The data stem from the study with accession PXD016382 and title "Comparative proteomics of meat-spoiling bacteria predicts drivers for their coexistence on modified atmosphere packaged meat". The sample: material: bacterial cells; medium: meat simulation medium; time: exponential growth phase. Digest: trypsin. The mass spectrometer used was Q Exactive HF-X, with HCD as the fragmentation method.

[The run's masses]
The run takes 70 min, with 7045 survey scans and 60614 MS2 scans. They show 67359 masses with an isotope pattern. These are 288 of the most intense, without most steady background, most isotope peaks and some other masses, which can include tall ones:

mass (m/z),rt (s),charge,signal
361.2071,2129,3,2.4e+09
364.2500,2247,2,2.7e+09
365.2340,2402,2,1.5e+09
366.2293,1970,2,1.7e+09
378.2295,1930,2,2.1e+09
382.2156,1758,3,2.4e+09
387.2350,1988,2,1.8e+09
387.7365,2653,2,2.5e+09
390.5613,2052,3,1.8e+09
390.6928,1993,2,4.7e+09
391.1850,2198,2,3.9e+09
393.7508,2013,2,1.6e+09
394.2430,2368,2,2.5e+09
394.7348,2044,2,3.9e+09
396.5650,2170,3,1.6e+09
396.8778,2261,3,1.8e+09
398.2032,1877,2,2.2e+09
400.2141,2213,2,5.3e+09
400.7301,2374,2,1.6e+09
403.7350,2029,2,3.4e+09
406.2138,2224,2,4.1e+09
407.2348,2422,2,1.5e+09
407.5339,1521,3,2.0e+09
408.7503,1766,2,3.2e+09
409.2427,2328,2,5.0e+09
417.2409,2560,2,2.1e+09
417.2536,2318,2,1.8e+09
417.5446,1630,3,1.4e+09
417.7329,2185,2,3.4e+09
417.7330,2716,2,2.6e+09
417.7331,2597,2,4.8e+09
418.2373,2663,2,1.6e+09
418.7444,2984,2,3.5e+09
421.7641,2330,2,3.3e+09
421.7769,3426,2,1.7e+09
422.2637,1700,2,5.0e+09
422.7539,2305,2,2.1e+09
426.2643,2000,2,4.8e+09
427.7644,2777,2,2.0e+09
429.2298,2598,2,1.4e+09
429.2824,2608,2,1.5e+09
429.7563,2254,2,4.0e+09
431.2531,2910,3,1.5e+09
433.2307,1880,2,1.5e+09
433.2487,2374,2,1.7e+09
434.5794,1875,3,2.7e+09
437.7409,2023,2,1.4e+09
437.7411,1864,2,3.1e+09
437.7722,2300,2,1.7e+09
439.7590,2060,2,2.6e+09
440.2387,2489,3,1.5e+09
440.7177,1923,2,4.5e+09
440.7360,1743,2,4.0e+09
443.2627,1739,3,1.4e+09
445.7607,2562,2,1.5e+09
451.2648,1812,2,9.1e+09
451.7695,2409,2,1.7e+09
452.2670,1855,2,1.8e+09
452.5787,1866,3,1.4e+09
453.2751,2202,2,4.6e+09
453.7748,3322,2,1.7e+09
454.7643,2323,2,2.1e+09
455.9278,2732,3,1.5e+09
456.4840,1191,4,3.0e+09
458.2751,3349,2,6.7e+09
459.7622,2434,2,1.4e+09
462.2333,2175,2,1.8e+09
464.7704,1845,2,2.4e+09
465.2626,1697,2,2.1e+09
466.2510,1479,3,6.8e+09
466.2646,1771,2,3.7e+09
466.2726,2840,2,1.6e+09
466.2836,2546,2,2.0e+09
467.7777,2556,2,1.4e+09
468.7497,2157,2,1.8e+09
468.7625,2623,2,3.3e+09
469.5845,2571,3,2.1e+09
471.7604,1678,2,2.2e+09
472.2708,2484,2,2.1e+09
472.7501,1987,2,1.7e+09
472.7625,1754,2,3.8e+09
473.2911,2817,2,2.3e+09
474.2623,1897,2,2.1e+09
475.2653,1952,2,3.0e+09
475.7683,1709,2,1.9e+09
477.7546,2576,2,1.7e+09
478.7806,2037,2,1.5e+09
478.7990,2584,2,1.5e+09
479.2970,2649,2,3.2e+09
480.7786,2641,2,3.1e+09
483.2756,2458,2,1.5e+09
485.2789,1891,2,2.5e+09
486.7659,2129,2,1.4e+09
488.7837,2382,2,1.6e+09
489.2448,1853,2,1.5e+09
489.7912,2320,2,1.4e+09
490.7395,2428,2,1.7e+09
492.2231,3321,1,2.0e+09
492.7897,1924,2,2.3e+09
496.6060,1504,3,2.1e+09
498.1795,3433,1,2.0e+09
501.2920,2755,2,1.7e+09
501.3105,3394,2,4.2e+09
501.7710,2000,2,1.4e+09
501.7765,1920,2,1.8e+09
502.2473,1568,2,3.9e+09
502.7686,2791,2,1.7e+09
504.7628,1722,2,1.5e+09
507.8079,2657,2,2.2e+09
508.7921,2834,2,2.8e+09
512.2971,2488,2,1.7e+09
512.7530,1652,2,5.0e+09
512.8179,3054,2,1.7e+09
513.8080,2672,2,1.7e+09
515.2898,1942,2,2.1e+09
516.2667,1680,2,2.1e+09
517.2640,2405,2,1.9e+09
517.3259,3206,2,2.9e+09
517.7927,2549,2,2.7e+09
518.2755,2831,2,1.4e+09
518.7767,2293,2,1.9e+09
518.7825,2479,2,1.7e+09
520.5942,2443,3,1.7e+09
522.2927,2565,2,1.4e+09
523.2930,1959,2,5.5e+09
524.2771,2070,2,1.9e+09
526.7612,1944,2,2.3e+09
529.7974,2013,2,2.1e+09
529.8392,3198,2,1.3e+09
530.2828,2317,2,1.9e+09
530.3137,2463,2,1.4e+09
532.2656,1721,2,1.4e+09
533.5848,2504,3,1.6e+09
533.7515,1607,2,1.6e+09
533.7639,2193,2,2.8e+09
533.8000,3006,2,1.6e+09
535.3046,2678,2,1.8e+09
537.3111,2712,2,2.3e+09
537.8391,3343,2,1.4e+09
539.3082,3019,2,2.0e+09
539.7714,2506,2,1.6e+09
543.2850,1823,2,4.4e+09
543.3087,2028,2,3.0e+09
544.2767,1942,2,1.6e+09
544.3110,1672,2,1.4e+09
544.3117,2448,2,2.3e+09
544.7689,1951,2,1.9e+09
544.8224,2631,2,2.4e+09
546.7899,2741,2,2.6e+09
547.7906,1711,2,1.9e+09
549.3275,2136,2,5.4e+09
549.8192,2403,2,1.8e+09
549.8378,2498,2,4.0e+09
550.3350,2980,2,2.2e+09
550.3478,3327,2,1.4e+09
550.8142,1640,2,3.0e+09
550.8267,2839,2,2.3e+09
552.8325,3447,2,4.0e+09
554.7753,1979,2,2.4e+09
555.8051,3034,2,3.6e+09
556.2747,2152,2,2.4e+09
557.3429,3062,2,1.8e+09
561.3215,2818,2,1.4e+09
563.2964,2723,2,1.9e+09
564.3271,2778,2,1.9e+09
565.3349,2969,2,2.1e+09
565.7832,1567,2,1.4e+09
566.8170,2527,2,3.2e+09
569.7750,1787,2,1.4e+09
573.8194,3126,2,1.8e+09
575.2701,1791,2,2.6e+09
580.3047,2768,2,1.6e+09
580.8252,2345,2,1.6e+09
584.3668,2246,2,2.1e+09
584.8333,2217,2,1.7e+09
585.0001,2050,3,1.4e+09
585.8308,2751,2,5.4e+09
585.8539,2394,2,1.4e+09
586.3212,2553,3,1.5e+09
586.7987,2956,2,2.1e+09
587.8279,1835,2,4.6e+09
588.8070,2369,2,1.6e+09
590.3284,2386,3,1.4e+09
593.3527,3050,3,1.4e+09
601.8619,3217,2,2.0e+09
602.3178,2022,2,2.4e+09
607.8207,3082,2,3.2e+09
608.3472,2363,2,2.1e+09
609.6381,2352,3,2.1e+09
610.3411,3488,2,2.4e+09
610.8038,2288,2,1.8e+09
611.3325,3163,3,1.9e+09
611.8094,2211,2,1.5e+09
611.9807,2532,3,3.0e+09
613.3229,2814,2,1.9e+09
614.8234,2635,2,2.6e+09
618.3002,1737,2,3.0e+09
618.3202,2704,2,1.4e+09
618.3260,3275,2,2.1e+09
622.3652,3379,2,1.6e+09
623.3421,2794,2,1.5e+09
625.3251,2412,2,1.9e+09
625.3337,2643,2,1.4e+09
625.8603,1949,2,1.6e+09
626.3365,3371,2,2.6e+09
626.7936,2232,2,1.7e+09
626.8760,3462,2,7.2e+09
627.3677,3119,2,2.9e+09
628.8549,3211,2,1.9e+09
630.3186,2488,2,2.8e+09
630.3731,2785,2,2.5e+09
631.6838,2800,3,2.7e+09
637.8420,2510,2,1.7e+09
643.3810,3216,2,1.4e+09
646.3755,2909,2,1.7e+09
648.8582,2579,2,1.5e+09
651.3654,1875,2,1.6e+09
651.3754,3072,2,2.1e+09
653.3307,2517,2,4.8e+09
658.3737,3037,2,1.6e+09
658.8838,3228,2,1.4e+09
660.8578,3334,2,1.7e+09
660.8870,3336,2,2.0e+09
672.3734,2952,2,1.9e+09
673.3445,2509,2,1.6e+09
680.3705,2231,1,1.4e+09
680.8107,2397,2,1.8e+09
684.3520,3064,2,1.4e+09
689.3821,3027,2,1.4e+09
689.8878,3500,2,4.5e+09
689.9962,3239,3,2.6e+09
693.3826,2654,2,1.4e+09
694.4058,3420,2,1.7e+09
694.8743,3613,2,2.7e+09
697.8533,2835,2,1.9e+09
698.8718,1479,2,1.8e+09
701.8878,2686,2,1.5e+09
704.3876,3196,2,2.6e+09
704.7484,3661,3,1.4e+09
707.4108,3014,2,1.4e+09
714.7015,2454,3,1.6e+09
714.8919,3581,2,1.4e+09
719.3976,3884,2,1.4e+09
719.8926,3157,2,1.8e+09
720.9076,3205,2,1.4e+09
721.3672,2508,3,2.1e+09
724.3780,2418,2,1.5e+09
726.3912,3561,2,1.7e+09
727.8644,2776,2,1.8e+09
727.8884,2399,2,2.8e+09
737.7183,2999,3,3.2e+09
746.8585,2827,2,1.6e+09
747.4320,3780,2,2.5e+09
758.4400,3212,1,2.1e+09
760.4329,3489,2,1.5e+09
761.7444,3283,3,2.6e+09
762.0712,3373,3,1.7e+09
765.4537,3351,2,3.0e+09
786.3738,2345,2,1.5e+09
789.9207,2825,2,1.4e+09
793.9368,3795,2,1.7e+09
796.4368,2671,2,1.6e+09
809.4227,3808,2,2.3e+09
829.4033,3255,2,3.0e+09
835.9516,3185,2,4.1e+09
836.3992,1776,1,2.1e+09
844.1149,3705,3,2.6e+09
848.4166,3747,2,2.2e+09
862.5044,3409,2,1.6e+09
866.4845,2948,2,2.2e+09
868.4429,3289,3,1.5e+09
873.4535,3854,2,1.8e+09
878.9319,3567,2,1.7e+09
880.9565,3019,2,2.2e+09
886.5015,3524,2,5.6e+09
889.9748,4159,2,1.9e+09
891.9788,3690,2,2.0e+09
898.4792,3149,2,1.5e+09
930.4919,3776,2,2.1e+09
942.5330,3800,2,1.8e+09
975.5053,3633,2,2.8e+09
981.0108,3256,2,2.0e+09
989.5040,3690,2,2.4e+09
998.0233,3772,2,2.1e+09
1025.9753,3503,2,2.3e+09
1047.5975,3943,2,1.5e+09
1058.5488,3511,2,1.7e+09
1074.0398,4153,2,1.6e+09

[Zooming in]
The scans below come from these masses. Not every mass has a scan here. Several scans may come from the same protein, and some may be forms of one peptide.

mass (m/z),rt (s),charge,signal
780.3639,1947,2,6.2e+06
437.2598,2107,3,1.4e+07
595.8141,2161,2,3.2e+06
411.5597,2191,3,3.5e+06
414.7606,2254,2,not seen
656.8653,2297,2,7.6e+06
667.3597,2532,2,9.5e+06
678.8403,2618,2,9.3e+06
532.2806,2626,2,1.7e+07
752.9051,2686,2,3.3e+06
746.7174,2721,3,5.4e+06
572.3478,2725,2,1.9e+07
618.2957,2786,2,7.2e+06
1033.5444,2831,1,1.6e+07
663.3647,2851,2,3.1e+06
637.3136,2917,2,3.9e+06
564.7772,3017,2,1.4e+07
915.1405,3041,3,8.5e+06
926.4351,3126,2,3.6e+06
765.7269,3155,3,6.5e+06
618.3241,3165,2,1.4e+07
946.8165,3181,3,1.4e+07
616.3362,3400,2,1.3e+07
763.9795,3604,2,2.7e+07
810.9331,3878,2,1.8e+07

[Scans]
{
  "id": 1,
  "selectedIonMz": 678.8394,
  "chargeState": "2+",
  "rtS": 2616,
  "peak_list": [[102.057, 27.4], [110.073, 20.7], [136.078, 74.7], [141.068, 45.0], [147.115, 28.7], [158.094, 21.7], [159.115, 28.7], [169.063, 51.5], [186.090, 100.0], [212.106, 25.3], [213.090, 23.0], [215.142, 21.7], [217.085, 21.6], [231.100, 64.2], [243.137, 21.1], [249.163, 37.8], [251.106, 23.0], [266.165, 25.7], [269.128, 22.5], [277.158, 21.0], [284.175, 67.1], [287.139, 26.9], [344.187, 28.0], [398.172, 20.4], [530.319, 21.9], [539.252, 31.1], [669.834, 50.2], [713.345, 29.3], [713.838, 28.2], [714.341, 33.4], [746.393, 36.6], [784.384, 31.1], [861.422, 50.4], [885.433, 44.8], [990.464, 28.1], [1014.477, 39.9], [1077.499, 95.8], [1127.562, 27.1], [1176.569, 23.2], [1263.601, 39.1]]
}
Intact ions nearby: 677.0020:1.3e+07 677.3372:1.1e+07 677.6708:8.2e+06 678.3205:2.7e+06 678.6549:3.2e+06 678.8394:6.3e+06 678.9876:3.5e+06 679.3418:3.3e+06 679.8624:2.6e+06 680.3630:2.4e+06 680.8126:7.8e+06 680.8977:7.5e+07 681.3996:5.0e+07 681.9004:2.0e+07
Labelled peaks:
713.35  y5
784.38  y6
885.43  y7
1014.48  y8
1127.56  y9
158.09  y1-NH3
212.11  b2-H2O
213.09  b2-NH3
669.83  p-H2O++
344.19  internal TIE
102.06  imm E
136.08  imm Y
Proposed sequence: QTIETAFNNYR
Match confidence: near certain
Source protein: Transcription-repair-coupling factor (mfd, A0ABP2B7E8)

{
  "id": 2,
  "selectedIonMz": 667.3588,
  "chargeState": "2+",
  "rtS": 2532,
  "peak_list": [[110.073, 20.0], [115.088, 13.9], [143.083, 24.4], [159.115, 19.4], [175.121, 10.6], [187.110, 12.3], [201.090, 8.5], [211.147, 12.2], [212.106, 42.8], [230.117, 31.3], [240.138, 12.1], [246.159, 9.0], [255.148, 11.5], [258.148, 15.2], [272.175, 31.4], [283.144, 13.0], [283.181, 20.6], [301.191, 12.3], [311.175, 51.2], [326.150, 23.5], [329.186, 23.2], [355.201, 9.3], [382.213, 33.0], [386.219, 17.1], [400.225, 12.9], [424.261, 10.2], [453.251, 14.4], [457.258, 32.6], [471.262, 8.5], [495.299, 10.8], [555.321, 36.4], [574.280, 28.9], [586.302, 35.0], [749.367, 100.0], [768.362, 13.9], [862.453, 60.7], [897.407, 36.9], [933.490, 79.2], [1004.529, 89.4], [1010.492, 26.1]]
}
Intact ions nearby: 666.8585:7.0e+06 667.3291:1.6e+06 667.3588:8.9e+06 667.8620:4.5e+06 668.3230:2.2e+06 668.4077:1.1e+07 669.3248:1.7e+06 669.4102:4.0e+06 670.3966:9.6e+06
Labelled peaks:
175.12  y1
272.18  y2
386.22  y3
457.26  y4
586.30  y5
749.37  y6
862.45  y7
933.49  y8
1004.53  y9
143.08  b2
230.12  b3
329.19  b4
400.23  b5
471.26  b6
255.15  y2-NH3
212.11  b3-H2O
311.18  b4-H2O
382.21  b5-H2O
453.25  b6-H2O
115.09  a2
301.19  a4
159.12  internal SV-CO
187.11  internal SV
201.09  internal EA
240.14  internal ASV-H2O
258.15  internal ASV
283.14  internal ANP
Proposed sequence: AASVAALYEANPR at M+1
Match confidence: near certain
Source protein: Transcription-repair-coupling factor (mfd, A0ABP2B7E8)

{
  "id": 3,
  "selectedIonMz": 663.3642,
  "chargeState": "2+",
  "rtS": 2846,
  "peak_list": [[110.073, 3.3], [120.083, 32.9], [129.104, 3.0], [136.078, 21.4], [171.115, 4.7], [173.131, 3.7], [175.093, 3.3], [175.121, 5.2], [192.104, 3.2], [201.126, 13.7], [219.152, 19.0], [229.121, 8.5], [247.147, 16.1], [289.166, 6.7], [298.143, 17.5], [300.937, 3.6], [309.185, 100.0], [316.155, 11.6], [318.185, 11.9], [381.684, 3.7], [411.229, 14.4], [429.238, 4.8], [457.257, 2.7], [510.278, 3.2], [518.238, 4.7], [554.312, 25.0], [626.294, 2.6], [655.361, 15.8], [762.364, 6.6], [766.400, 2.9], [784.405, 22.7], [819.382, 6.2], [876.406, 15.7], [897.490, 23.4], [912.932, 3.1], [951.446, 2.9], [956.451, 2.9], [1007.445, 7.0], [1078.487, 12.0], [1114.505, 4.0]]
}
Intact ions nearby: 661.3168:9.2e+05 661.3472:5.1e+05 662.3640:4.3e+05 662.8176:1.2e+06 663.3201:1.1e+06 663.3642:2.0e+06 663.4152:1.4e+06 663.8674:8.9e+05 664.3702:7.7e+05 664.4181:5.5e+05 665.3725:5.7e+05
Labelled peaks:
175.12  y1
289.17  y2
457.26  y4
554.31  y5
655.36  y6
784.41  y7
897.49  y8
229.12  b2
316.16  b3
429.24  b4
766.40  y7-H2O
298.14  b3-H2O
411.23  b4-H2O
201.13  a2
Proposed sequence: DLSIIETPPANR
Match confidence: near certain
Source protein: Transcription-repair-coupling factor (mfd, A0ABP2B7E8)
Likely interfering peptide: FVAMGGPFGGDGGR (2+, m/z 662.82): b2 247.15, b3 318.19, y6 518.24, y8 762.36, y9 819.38, y10 876.41, y11 1007.45, y12 1078.49

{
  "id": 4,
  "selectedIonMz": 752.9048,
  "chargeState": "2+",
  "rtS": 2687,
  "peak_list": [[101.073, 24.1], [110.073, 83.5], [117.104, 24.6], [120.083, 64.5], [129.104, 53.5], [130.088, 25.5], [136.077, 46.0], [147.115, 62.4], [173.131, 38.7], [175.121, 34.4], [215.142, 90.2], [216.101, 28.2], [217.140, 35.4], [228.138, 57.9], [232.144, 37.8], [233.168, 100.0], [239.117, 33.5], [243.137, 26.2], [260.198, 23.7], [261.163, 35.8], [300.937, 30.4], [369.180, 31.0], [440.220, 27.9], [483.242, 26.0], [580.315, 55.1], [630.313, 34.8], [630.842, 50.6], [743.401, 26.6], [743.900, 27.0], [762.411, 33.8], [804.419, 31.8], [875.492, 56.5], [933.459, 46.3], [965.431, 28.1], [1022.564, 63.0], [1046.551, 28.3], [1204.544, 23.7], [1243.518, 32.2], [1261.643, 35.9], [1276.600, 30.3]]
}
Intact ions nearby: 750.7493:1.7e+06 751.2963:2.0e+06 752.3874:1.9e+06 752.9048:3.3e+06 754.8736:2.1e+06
Labelled peaks:
147.12  y1
260.20  y2
762.41  y7
875.49  y8
1022.56  y9
580.32  y10++
630.84  y11++
483.24  b4
630.31  b5
743.40  b6
129.10  y1-H2O
130.09  y1-NH3
217.14  a2
743.90  p-H2O++
215.14  internal LT
216.10  internal QS
233.17  internal FL-CO
239.12  internal TH
261.16  internal FL
101.07  imm Q
110.07  imm H
120.08  imm F
Proposed sequence: MLTHFLAQSDTIK
Match confidence: near certain
Source protein: Transcription-repair-coupling factor (mfd, A0ABP2B7E8)
Likely interfering peptide: EISGALETDNDVIK (2+, m/z 752.39): b2 243.14, y7 804.42, y8 933.46, y9 1046.55, y12 1261.64

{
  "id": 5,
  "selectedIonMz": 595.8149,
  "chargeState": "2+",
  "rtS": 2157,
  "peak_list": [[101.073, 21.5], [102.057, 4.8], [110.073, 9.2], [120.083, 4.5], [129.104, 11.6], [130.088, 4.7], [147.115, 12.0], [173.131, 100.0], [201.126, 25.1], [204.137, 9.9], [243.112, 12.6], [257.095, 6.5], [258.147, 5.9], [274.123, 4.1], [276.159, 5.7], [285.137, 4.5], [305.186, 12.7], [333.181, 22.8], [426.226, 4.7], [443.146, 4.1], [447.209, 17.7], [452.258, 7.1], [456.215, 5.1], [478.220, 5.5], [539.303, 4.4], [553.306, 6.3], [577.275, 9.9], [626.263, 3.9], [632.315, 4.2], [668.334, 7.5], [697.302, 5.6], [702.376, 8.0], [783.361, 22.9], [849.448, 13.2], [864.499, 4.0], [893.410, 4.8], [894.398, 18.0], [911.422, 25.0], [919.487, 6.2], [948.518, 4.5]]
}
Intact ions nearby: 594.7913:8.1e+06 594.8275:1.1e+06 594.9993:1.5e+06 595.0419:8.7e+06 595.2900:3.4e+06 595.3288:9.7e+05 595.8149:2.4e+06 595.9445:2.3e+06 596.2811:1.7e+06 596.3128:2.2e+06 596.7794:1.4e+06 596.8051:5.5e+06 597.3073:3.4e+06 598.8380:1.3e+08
Labelled peaks:
426.23  y3
702.38  y5
849.45  y6
948.52  y7
243.11  b3
101.07  imm Q
110.07  imm H
120.08  imm F
Proposed sequence: GGQVFYLHNR
Match confidence: very likely
Source protein: Transcription-repair-coupling factor (mfd, A0ABP2B7E8)

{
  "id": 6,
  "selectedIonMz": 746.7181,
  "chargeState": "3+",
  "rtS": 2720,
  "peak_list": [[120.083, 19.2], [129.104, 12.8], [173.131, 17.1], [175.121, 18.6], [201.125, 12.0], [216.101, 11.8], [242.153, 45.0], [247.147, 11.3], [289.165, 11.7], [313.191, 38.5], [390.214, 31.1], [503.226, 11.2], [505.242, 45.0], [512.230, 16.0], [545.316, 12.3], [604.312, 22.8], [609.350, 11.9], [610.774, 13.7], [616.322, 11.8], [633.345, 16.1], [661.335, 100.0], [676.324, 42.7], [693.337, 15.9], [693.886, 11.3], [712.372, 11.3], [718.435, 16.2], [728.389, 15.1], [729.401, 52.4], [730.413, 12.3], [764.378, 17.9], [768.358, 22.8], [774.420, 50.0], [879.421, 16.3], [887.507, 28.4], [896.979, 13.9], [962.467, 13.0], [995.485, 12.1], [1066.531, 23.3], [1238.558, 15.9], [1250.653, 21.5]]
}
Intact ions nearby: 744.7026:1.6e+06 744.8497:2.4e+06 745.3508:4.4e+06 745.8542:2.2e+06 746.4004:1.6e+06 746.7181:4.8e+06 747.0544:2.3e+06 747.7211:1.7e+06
Labelled peaks:
175.12  y1
390.21  y4
505.24  y5
604.31  y6
661.34  y7
774.42  y8
887.51  y9
693.34  b6
764.38  b7
512.23  b10++
1238.56  b12
676.32  b13++
503.23  b10-H2O++
610.77  b12-H2O++
216.10  internal SQ
242.15  internal QL
Proposed sequence: HLNEQAADGSSQLLLGVN(+0.98)GSAR
Match confidence: near certain
Source protein: Transcription-repair-coupling factor (mfd, A0ABP2B7E8)

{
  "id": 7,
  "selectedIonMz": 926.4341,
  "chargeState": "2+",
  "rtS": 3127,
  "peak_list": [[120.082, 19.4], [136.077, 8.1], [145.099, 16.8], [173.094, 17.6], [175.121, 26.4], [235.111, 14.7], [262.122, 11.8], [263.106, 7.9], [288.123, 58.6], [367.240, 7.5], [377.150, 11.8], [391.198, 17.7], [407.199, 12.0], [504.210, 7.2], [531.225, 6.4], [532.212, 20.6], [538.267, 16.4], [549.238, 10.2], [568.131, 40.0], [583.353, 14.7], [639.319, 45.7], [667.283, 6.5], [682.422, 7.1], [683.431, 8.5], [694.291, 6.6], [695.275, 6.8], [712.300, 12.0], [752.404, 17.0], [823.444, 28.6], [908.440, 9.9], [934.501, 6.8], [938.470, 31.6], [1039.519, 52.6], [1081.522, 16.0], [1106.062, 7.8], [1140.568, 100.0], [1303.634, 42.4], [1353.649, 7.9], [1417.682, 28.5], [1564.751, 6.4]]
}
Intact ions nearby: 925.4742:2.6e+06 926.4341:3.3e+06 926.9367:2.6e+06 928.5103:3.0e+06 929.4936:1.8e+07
Labelled peaks: nothing assigned
Proposed sequence: no reliable match

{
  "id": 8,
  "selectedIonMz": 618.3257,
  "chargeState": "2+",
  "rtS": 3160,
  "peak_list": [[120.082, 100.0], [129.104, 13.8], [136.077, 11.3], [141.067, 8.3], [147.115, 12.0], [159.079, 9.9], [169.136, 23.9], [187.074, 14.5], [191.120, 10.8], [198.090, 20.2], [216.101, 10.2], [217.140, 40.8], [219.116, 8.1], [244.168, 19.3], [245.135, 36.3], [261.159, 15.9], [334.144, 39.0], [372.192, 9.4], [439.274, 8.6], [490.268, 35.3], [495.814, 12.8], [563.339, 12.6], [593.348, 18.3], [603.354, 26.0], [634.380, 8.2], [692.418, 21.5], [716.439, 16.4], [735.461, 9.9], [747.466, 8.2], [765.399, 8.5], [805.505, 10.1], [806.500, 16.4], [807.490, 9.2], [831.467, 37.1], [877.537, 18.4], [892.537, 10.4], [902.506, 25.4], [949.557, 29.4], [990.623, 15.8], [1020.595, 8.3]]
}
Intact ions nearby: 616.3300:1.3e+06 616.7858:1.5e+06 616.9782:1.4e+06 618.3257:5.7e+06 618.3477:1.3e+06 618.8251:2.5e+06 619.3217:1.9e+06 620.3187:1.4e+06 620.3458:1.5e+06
Labelled peaks:
147.12  y1
261.16  y2
490.27  y4
603.35  y5
716.44  y6
831.47  y7
902.51  y8
187.07  b2
334.14  b3
129.10  y1-H2O
372.19  y3-NH3
159.08  a2
191.12  internal FA-CO
219.12  internal FA
120.08  imm F
Proposed sequence: ADFADLLTQNK
Match confidence: near certain
Source protein: Transcription-repair-coupling factor (mfd, A0ABP2B7E8)
Likely interfering peptide: GSAAGSLVAYALR (2+, m/z 618.35): b3 216.10, y5 593.35, y6 692.42, y7 805.51, y8 892.54, y9 949.56, y10 1020.60

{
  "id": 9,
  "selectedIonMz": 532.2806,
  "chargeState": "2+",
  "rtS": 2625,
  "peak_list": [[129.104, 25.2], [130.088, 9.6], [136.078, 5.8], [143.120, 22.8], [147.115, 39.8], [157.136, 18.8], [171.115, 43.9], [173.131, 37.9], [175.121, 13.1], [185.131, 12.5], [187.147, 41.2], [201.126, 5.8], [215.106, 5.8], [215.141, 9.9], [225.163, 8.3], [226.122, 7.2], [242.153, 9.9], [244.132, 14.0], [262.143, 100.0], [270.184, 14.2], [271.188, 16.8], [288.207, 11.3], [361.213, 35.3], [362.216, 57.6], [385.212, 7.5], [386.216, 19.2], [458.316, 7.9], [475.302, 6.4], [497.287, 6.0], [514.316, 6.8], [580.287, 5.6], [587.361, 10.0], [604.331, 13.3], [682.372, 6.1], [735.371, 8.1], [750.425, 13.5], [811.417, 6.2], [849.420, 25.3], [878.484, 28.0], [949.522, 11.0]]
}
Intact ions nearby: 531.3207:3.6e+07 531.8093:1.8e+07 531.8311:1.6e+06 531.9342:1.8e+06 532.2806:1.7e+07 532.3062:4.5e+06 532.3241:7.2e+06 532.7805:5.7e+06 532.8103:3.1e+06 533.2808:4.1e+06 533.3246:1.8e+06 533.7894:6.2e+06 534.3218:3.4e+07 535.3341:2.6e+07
Labelled peaks:
175.12  y1
604.33  y6
735.37  y7
849.42  y8
215.14  b2
187.15  a2
Proposed sequence: TLNMAMVGAR
Match confidence: very likely
Source protein: Transcription-repair-coupling factor (mfd, A0ABP2B7E8)

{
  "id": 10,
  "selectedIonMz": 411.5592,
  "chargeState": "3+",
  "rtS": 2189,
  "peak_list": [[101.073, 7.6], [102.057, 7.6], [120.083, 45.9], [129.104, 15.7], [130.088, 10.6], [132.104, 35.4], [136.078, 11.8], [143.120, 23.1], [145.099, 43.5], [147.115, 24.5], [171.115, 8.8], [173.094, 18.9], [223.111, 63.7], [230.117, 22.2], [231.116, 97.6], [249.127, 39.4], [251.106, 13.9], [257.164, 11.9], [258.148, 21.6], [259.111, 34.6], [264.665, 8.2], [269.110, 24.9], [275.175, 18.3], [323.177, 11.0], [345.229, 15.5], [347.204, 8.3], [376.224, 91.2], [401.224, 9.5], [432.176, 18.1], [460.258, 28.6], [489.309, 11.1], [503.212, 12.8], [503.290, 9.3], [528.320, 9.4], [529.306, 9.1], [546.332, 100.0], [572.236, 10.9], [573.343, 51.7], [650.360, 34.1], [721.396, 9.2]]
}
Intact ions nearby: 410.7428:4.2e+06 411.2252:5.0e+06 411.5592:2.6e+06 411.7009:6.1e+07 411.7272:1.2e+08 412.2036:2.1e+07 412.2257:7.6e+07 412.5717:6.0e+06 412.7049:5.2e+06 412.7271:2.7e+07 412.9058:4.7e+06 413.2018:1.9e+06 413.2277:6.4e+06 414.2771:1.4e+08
Labelled peaks:
257.16  y2-NH3
101.07  a1
102.06  imm E
136.08  imm Y
Proposed sequence: QSISYHEIVR at M+1
Match confidence: toss-up
Other contenders: VMKEQNNLQK at M+1 - long shot
Source protein: Holliday junction resolvase RecU (recU, A0A9Q3XTI2), if the peptide is right

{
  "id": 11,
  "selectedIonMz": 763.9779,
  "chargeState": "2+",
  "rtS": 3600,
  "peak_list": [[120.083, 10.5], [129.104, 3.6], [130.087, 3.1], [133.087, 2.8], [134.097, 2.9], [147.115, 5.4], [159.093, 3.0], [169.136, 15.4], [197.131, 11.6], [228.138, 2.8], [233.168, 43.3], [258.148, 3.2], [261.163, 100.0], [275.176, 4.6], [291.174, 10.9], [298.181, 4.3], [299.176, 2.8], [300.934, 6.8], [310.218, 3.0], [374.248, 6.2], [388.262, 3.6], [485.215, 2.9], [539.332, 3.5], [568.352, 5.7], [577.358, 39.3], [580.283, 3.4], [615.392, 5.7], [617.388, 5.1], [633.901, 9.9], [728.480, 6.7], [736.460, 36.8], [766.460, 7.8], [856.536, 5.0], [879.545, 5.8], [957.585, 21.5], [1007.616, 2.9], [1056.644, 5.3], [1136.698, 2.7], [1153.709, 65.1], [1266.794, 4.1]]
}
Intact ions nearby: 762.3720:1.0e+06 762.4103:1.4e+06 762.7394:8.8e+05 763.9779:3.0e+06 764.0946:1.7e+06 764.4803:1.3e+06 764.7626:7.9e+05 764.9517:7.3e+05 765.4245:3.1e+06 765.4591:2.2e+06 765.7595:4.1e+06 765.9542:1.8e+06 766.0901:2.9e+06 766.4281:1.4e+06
Labelled peaks:
147.12  y1
275.18  y2
388.26  y3
615.39  y5
728.48  y6
856.54  y7
957.59  y8
1153.71  y10
577.36  y10++
1266.79  y11
633.90  y11++
261.16  b2
374.25  b3
129.10  y1-H2O
130.09  y1-NH3
258.15  y2-NH3
568.35  y10-H2O++
233.17  a2
169.14  internal PV-CO
197.13  internal PV
228.14  internal LN
298.18  internal PVT
310.22  internal IPV
120.08  imm F
Proposed sequence: IFIPVTQLNLIQK
Match confidence: near certain
Source protein: Transcription-repair-coupling factor (mfd, A0ABP2B7E8)

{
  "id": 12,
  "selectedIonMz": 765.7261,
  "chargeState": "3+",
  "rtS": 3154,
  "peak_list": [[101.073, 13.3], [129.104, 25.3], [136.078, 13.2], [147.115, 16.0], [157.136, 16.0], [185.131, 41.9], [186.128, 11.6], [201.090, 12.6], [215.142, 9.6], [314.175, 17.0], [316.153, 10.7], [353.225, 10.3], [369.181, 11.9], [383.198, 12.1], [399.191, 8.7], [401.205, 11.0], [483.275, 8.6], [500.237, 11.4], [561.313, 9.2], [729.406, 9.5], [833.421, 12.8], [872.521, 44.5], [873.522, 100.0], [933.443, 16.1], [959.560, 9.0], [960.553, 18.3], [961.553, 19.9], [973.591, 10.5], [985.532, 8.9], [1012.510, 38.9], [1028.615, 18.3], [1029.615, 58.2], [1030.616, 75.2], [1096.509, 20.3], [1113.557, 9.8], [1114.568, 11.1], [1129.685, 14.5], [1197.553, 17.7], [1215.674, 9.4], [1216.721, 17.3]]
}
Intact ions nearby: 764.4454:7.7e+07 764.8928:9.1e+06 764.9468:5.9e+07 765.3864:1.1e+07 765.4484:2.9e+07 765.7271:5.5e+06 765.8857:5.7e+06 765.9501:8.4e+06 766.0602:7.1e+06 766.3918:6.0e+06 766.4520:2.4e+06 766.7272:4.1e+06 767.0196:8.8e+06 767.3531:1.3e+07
Labelled peaks:
147.12  y1
561.31  y4
933.44  y7
1096.51  y8
1197.55  y9
729.41  b6
985.53  b8
129.10  y1-H2O
101.07  imm Q
136.08  imm Y
Proposed sequence: LKDMQIQQLTYDQEWLDK
Match confidence: very likely
Source protein: Transcription-repair-coupling factor (mfd, A0ABP2B7E8)
Likely interfering peptide: IAESVGVPLSEISVK (2+, m/z 764.45): b2 185.13, b3 314.18, b4 401.21, y8 872.52, y10 1028.62

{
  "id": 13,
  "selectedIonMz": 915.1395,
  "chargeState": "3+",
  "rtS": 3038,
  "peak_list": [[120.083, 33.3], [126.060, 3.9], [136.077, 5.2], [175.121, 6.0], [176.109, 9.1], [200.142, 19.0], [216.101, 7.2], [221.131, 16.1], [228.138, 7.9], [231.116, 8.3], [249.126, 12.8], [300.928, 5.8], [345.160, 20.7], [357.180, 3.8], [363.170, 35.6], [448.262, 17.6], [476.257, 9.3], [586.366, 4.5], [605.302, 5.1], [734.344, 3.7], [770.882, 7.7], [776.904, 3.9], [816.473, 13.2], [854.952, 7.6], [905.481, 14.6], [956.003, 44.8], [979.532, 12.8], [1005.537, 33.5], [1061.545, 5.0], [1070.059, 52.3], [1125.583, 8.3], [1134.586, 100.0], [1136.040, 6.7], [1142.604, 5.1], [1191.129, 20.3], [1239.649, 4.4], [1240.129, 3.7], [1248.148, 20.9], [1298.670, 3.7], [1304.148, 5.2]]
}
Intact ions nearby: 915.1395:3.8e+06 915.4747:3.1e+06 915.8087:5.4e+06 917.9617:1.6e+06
Labelled peaks:
175.12  y1
816.47  y7
979.53  y8
1142.60  y9
776.90  y13++
854.95  y14++
905.48  y15++
956.00  y16++
1005.54  y17++
1070.06  y18++
1134.59  y19++
1191.13  y20++
1248.15  y21++
1298.67  y22++
249.13  b2
363.17  b3
476.26  b4
605.30  b5
734.34  b6
1061.55  y18-NH3++
1125.58  y19-H2O++
231.12  b2-H2O
345.16  b3-H2O
221.13  a2
448.26  a4
200.14  internal NI-CO
216.10  internal TN
228.14  internal NI
357.18  internal NIE
120.08  imm F
136.08  imm Y
Proposed sequence: FTNIEEVTTRPANQYYGQIETLR
Match confidence: near certain
Source protein: Transcription-repair-coupling factor (mfd, A0ABP2B7E8)

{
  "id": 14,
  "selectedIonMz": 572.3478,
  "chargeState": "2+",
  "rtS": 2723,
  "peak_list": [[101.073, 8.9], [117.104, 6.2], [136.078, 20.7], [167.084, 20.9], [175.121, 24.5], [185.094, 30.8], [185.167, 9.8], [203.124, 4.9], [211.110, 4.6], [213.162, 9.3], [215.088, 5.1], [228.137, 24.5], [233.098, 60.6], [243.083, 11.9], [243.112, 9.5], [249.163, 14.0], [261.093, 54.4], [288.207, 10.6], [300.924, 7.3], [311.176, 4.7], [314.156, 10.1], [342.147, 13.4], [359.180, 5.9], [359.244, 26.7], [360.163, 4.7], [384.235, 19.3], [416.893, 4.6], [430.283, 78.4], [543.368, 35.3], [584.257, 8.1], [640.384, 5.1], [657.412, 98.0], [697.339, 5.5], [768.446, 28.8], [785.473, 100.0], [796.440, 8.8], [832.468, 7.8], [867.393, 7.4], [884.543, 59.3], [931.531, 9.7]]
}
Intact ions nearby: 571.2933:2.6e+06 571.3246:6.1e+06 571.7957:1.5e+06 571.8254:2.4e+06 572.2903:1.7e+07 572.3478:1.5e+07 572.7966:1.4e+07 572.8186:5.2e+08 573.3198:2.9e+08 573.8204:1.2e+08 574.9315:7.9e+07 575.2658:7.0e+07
Labelled peaks:
175.12  y1
832.47  y8
931.53  y9
213.16  b2
185.17  a2
Proposed sequence: VIVTSLAGVER
Match confidence: long shot
Source protein: Transcription-repair-coupling factor (mfd, A0ABP2B7E8), if the peptide is right

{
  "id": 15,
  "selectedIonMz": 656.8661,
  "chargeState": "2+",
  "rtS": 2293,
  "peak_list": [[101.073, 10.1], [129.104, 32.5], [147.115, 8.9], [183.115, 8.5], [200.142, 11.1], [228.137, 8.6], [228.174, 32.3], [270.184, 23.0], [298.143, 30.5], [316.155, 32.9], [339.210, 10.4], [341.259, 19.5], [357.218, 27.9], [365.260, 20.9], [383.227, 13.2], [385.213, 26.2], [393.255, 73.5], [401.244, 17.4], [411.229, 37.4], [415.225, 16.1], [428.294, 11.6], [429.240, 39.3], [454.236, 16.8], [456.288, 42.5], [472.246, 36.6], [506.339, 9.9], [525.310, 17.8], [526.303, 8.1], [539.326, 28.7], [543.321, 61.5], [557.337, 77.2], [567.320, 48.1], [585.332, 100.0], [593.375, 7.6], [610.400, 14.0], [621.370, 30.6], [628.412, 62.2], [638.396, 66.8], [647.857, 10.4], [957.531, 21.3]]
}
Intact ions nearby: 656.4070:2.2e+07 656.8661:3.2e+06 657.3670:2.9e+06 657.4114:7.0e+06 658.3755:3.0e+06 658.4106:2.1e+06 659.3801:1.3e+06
Labelled peaks:
147.12  y1
957.53  y8
228.14  b2
101.07  a1
200.14  a2
647.86  p-H2O++
Proposed sequence: QVQPNQVQIMK
Match confidence: very likely
Source protein: Transcription-repair-coupling factor (mfd, A0ABP2B7E8)

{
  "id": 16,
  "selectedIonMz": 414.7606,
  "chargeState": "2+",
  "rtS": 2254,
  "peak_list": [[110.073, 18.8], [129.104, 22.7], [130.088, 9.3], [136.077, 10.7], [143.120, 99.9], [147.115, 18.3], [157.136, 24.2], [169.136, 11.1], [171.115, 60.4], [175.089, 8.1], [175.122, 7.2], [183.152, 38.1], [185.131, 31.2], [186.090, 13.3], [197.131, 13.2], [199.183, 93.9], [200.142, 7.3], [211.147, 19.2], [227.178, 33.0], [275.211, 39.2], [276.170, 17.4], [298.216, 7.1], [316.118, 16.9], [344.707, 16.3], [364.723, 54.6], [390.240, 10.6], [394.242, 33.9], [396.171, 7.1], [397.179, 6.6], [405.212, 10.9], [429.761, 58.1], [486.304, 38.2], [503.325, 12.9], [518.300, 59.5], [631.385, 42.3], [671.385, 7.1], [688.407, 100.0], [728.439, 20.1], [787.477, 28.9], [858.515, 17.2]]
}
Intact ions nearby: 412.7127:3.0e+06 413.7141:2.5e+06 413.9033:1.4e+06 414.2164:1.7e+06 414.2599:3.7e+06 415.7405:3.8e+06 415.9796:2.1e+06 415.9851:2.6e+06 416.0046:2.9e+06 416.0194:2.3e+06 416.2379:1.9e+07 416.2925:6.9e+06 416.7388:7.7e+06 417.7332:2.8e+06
Labelled peaks:
175.12  y1
276.17  y2
405.21  y3
518.30  y4
631.39  y5
728.44  y6
364.72  y6++
197.13  b2
169.14  a2
Proposed sequence: VPIIETR at M+1
Match confidence: near certain
Source protein: Transcription-repair-coupling factor (mfd, A0ABP2B7E8)

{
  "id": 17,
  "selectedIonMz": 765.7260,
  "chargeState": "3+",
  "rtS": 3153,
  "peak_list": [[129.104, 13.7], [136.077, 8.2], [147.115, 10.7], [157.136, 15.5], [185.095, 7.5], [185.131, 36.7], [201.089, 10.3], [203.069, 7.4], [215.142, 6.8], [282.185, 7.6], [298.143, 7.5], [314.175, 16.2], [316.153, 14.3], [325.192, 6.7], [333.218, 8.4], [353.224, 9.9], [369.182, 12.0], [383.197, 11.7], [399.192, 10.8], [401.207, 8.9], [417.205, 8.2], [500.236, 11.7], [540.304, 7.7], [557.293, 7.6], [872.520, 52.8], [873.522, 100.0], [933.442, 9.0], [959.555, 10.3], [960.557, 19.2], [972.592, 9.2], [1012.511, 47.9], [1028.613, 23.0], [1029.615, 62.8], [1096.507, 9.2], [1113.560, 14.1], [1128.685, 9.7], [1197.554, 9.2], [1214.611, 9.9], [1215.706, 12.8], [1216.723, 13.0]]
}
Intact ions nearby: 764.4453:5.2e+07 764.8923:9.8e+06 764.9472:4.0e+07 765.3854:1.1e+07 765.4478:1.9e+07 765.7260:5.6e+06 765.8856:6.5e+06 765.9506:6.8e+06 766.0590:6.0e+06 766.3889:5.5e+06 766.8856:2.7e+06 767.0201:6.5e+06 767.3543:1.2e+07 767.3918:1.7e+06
The same precursor as scan 12 and at about the same time. Recurring here: scan 12's y1, y7, y8 and y9.
Labelled peaks:
147.12  y1
933.44  y7
1096.51  y8
1197.55  y9
129.10  y1-H2O
136.08  imm Y
Proposed sequence: LKDMQIQQLTYDQEWLDK
Match confidence: toss-up
Source protein: Transcription-repair-coupling factor (mfd, A0ABP2B7E8), if the peptide is right

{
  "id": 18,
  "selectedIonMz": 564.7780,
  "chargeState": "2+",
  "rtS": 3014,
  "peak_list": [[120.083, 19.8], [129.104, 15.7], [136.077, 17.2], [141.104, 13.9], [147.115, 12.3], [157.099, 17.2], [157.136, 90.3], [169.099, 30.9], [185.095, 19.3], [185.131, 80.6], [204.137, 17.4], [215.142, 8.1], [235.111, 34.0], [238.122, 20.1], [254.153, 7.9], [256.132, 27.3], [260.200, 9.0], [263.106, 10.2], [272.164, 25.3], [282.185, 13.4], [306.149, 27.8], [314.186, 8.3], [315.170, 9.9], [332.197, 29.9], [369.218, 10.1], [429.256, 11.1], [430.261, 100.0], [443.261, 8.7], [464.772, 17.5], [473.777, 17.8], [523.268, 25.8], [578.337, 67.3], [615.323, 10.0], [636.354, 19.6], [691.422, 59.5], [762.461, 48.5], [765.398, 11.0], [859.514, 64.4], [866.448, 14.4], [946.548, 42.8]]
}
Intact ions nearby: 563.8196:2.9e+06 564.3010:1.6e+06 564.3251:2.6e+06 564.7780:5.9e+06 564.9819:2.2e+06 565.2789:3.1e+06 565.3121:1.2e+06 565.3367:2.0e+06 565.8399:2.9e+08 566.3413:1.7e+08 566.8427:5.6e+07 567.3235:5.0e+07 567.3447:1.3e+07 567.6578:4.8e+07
Labelled peaks:
523.27  y5
636.35  y6
765.40  y7
866.45  y8
263.11  b2
235.11  a2
120.08  imm F
Proposed sequence: DFTELGSGFR
Match confidence: very likely
Source protein: Transcription-repair-coupling factor (mfd, A0ABP2B7E8)

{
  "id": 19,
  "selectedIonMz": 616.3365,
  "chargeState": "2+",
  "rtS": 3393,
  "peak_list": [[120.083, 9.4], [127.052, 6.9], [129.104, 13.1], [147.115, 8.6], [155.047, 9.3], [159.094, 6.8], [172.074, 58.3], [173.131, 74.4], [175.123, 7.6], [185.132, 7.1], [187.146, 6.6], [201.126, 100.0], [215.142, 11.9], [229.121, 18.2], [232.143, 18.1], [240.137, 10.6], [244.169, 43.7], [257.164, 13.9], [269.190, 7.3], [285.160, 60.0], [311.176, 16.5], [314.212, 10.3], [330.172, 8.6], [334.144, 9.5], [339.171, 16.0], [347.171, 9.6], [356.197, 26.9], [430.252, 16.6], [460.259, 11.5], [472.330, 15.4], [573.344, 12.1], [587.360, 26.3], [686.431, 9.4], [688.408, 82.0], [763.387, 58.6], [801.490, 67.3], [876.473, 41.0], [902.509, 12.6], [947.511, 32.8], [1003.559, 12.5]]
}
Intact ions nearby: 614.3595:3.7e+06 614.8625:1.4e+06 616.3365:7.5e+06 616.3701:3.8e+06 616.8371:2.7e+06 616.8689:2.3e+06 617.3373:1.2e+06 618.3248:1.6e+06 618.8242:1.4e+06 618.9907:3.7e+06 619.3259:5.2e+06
Labelled peaks:
147.12  y1
244.17  y2
430.25  y3
763.39  y6
876.47  y7
947.51  y8
172.07  b2
285.16  b3
356.20  b4
129.10  y1-H2O
155.05  b2-NH3
339.17  b4-NH3
257.16  a3
185.13  internal LA
334.14  internal GFE
120.08  imm F
159.09  imm W
Proposed sequence: GNLAIGFEWPK
Match confidence: near certain
Source protein: Transcription-repair-coupling factor (mfd, A0ABP2B7E8)

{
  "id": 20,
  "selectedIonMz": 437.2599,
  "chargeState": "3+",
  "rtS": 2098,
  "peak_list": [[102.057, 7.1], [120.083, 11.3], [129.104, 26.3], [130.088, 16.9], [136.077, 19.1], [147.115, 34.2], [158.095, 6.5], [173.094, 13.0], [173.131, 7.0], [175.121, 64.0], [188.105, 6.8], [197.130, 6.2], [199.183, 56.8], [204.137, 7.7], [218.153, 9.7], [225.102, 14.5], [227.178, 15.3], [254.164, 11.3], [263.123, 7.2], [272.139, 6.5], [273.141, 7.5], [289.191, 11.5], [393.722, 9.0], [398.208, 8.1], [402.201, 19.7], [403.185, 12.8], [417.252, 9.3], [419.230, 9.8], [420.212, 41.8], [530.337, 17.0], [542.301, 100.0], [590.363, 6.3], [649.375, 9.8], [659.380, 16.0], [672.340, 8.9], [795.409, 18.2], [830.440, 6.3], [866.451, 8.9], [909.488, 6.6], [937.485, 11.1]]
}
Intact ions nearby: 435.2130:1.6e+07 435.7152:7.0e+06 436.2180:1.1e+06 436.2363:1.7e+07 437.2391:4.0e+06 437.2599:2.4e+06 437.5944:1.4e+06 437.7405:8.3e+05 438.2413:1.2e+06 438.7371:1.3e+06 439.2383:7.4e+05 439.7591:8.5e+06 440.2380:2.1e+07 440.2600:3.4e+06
Labelled peaks:
147.12  y1
218.15  y2
289.19  y3
830.44  y8
542.30  y10++
227.18  b2
129.10  y1-H2O
130.09  y1-NH3
199.18  a2
102.06  imm E
Proposed sequence: LLPRPETVDAAK
Match confidence: very likely
Source protein: Transcription-repair-coupling factor (mfd, A0ABP2B7E8)

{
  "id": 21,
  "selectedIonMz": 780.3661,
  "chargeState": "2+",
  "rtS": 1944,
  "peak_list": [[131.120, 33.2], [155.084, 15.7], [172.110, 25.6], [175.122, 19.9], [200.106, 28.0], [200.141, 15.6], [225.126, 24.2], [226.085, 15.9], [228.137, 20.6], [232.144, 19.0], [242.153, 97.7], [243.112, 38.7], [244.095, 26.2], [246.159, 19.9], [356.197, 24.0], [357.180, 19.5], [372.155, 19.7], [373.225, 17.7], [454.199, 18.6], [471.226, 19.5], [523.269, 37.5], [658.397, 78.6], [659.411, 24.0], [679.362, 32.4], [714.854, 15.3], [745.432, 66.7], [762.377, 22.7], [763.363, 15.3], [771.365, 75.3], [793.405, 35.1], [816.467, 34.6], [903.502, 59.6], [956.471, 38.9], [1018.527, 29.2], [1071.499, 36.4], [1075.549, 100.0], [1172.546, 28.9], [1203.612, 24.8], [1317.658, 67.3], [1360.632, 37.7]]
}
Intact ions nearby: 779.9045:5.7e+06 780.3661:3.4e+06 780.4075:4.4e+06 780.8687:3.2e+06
Labelled peaks:
175.12  y1
232.14  y2
523.27  y4
679.36  y6
793.41  y7
956.47  y8
1071.50  y9
1172.55  y10
1360.63  y12
200.11  b2
471.23  b5-H2O
172.11  a2
771.37  p-H2O++
Proposed sequence: QASTTDYNGVYQGR
Match confidence: near certain
Source protein: Holliday junction resolvase RecU (recU, A0A9Q3XTI2)
Likely interfering peptide: IQNQGDSASPTTLAR (2+, m/z 779.91): b2 242.15, y2 246.16, b3 356.20, y6 658.40, y7 745.43, y8 816.47, y9 903.50, y10 1018.53, y11 1075.55, y12 1203.61, y13 1317.66

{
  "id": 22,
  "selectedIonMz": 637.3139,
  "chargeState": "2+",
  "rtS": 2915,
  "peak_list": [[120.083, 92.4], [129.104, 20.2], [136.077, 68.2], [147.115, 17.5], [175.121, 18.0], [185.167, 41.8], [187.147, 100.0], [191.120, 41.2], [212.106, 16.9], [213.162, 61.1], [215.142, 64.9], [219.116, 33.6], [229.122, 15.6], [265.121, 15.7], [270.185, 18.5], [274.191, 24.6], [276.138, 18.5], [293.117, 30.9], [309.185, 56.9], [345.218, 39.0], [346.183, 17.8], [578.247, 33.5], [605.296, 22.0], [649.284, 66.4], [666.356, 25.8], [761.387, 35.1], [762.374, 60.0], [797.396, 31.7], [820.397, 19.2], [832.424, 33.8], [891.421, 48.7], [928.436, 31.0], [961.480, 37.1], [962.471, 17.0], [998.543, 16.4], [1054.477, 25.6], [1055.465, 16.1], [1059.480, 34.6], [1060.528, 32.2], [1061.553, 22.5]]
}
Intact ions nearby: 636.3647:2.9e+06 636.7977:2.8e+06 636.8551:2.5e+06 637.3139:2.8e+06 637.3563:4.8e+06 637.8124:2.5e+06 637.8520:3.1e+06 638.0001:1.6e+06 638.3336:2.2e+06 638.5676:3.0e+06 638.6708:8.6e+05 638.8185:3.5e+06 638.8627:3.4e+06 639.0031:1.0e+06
Labelled peaks:
147.12  y1
345.22  y3
666.36  y6
797.40  y7
928.44  y8
1059.48  y9
215.14  b2
346.18  b3
129.10  y1-H2O
187.15  a2
136.08  imm Y
Proposed sequence: TLMMMGYTPTK
Match confidence: near certain
Source protein: Transcription-repair-coupling factor (mfd, A0ABP2B7E8)

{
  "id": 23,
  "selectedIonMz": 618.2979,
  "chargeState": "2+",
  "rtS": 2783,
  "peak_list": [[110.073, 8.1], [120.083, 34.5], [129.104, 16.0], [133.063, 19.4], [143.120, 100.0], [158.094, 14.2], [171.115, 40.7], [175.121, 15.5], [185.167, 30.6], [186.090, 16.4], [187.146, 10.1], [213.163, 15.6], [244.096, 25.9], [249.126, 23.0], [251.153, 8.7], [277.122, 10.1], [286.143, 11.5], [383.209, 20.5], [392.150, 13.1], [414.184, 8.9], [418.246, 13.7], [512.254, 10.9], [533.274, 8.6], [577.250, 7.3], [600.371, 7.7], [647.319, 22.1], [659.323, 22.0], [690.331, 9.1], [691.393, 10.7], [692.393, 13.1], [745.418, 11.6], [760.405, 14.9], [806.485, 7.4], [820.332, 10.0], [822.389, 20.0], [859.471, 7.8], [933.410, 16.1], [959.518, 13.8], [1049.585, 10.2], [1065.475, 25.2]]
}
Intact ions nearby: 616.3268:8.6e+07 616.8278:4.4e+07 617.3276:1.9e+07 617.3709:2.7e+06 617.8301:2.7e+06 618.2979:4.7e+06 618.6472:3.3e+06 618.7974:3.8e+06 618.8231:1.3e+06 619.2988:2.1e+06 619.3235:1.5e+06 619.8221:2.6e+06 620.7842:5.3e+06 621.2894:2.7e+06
Labelled peaks:
133.06  y1
383.21  y3
512.25  y4
659.32  y5
822.39  y6
1065.48  y8
171.12  b2
286.14  b3
143.12  a2
244.10  internal DQ
249.13  internal FE-CO
251.15  internal HL
277.12  internal FE
414.18  internal FEH
577.25  internal YFEH
110.07  imm H
120.08  imm F
Proposed sequence: AVDQYFEHLN
Match confidence: near certain
Source protein: Holliday junction resolvase RecU (recU, A0A9Q3XTI2)

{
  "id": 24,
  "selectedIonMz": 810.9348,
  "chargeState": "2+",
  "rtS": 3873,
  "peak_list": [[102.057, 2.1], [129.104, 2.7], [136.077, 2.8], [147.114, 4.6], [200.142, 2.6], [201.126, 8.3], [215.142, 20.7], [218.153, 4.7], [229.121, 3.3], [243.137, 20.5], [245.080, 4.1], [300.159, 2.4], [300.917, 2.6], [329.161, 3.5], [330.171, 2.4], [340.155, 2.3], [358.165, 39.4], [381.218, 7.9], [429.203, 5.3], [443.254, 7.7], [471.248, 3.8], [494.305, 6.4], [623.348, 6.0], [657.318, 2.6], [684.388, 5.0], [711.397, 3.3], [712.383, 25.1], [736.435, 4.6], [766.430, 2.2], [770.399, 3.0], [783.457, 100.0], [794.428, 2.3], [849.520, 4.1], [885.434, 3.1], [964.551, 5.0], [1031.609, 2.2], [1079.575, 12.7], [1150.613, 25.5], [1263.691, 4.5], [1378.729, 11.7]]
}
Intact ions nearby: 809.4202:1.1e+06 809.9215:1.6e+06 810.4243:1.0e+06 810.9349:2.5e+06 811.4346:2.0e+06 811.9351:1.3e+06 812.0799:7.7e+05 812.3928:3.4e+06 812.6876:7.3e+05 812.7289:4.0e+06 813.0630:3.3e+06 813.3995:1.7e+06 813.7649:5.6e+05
Labelled peaks:
147.11  y1
218.15  y2
381.22  y3
494.31  y4
623.35  y5
736.44  y6
849.52  y7
964.55  y8
1079.58  y9
1150.61  y10
1263.69  y11
1378.73  y12
243.14  b2
358.17  b3
471.25  b4
657.32  b6
885.43  b8
129.10  y1-H2O
200.14  y2-H2O
201.13  y2-NH3
340.16  b3-H2O
215.14  a2
330.17  a3
443.25  a4
229.12  internal DI
245.08  internal ED
300.16  internal DIA
429.20  internal EDIA
102.06  imm E
136.08  imm Y
Proposed sequence: IEDIADDLLELYAK
Match confidence: near certain
Source protein: Transcription-repair-coupling factor (mfd, A0ABP2B7E8)

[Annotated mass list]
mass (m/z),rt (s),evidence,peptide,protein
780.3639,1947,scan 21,QASTTDYNGVYQGR,recU
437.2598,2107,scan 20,LLPRPETVDAAK,mfd
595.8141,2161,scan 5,GGQVFYLHNR,mfd
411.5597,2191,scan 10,QSISYHEIVR at M+1 (uncertain),"recU, if the peptide is right"
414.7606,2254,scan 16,VPIIETR at M+1,mfd
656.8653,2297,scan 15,QVQPNQVQIMK,mfd
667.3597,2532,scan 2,AASVAALYEANPR at M+1,mfd
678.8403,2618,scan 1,QTIETAFNNYR,mfd
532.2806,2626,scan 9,TLNMAMVGAR,mfd
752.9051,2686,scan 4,MLTHFLAQSDTIK,mfd
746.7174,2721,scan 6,HLNEQAADGSSQLLLGVN(+0.98)GSAR,mfd
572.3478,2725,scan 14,VIVTSLAGVER (only a guess),"mfd, if the peptide is right"
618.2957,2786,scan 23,AVDQYFEHLN,recU
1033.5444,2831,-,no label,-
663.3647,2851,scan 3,DLSIIETPPANR,mfd
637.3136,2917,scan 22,TLMMMGYTPTK,mfd
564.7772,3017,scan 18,DFTELGSGFR,mfd
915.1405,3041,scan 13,FTNIEEVTTRPANQYYGQIETLR,mfd
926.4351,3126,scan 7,no label,-
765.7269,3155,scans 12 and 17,LKDMQIQQLTYDQEWLDK,mfd
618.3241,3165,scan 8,ADFADLLTQNK,mfd
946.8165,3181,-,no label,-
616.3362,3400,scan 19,GNLAIGFEWPK,mfd
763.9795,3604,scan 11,IFIPVTQLNLIQK,mfd
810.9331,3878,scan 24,IEDIADDLLELYAK,mfd

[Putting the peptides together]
- Scans 1, 2, 3, 4, 5, 6, 8, 9, 11, 12, 13, 15, 16, 18, 19, 20, 22 and 24: 18 peptides of Transcription-repair-coupling factor (mfd, A0ABP2B7E8). These scans cover residues 1-48, 123-134, 151-161, 236-246, 309-326, 341-351, 369-391, 426-454, 533-545, 577-590, 779-800, 826-835 and 952-961 of its 1172 residues. Scans 14 and 17 may belong here too.
- Scans 21 and 23: 2 peptides of Holliday junction resolvase RecU (recU, A0A9Q3XTI2). These scans cover residues 86-99 and 195-204 of its 204 residues. Scan 10 may belong here too.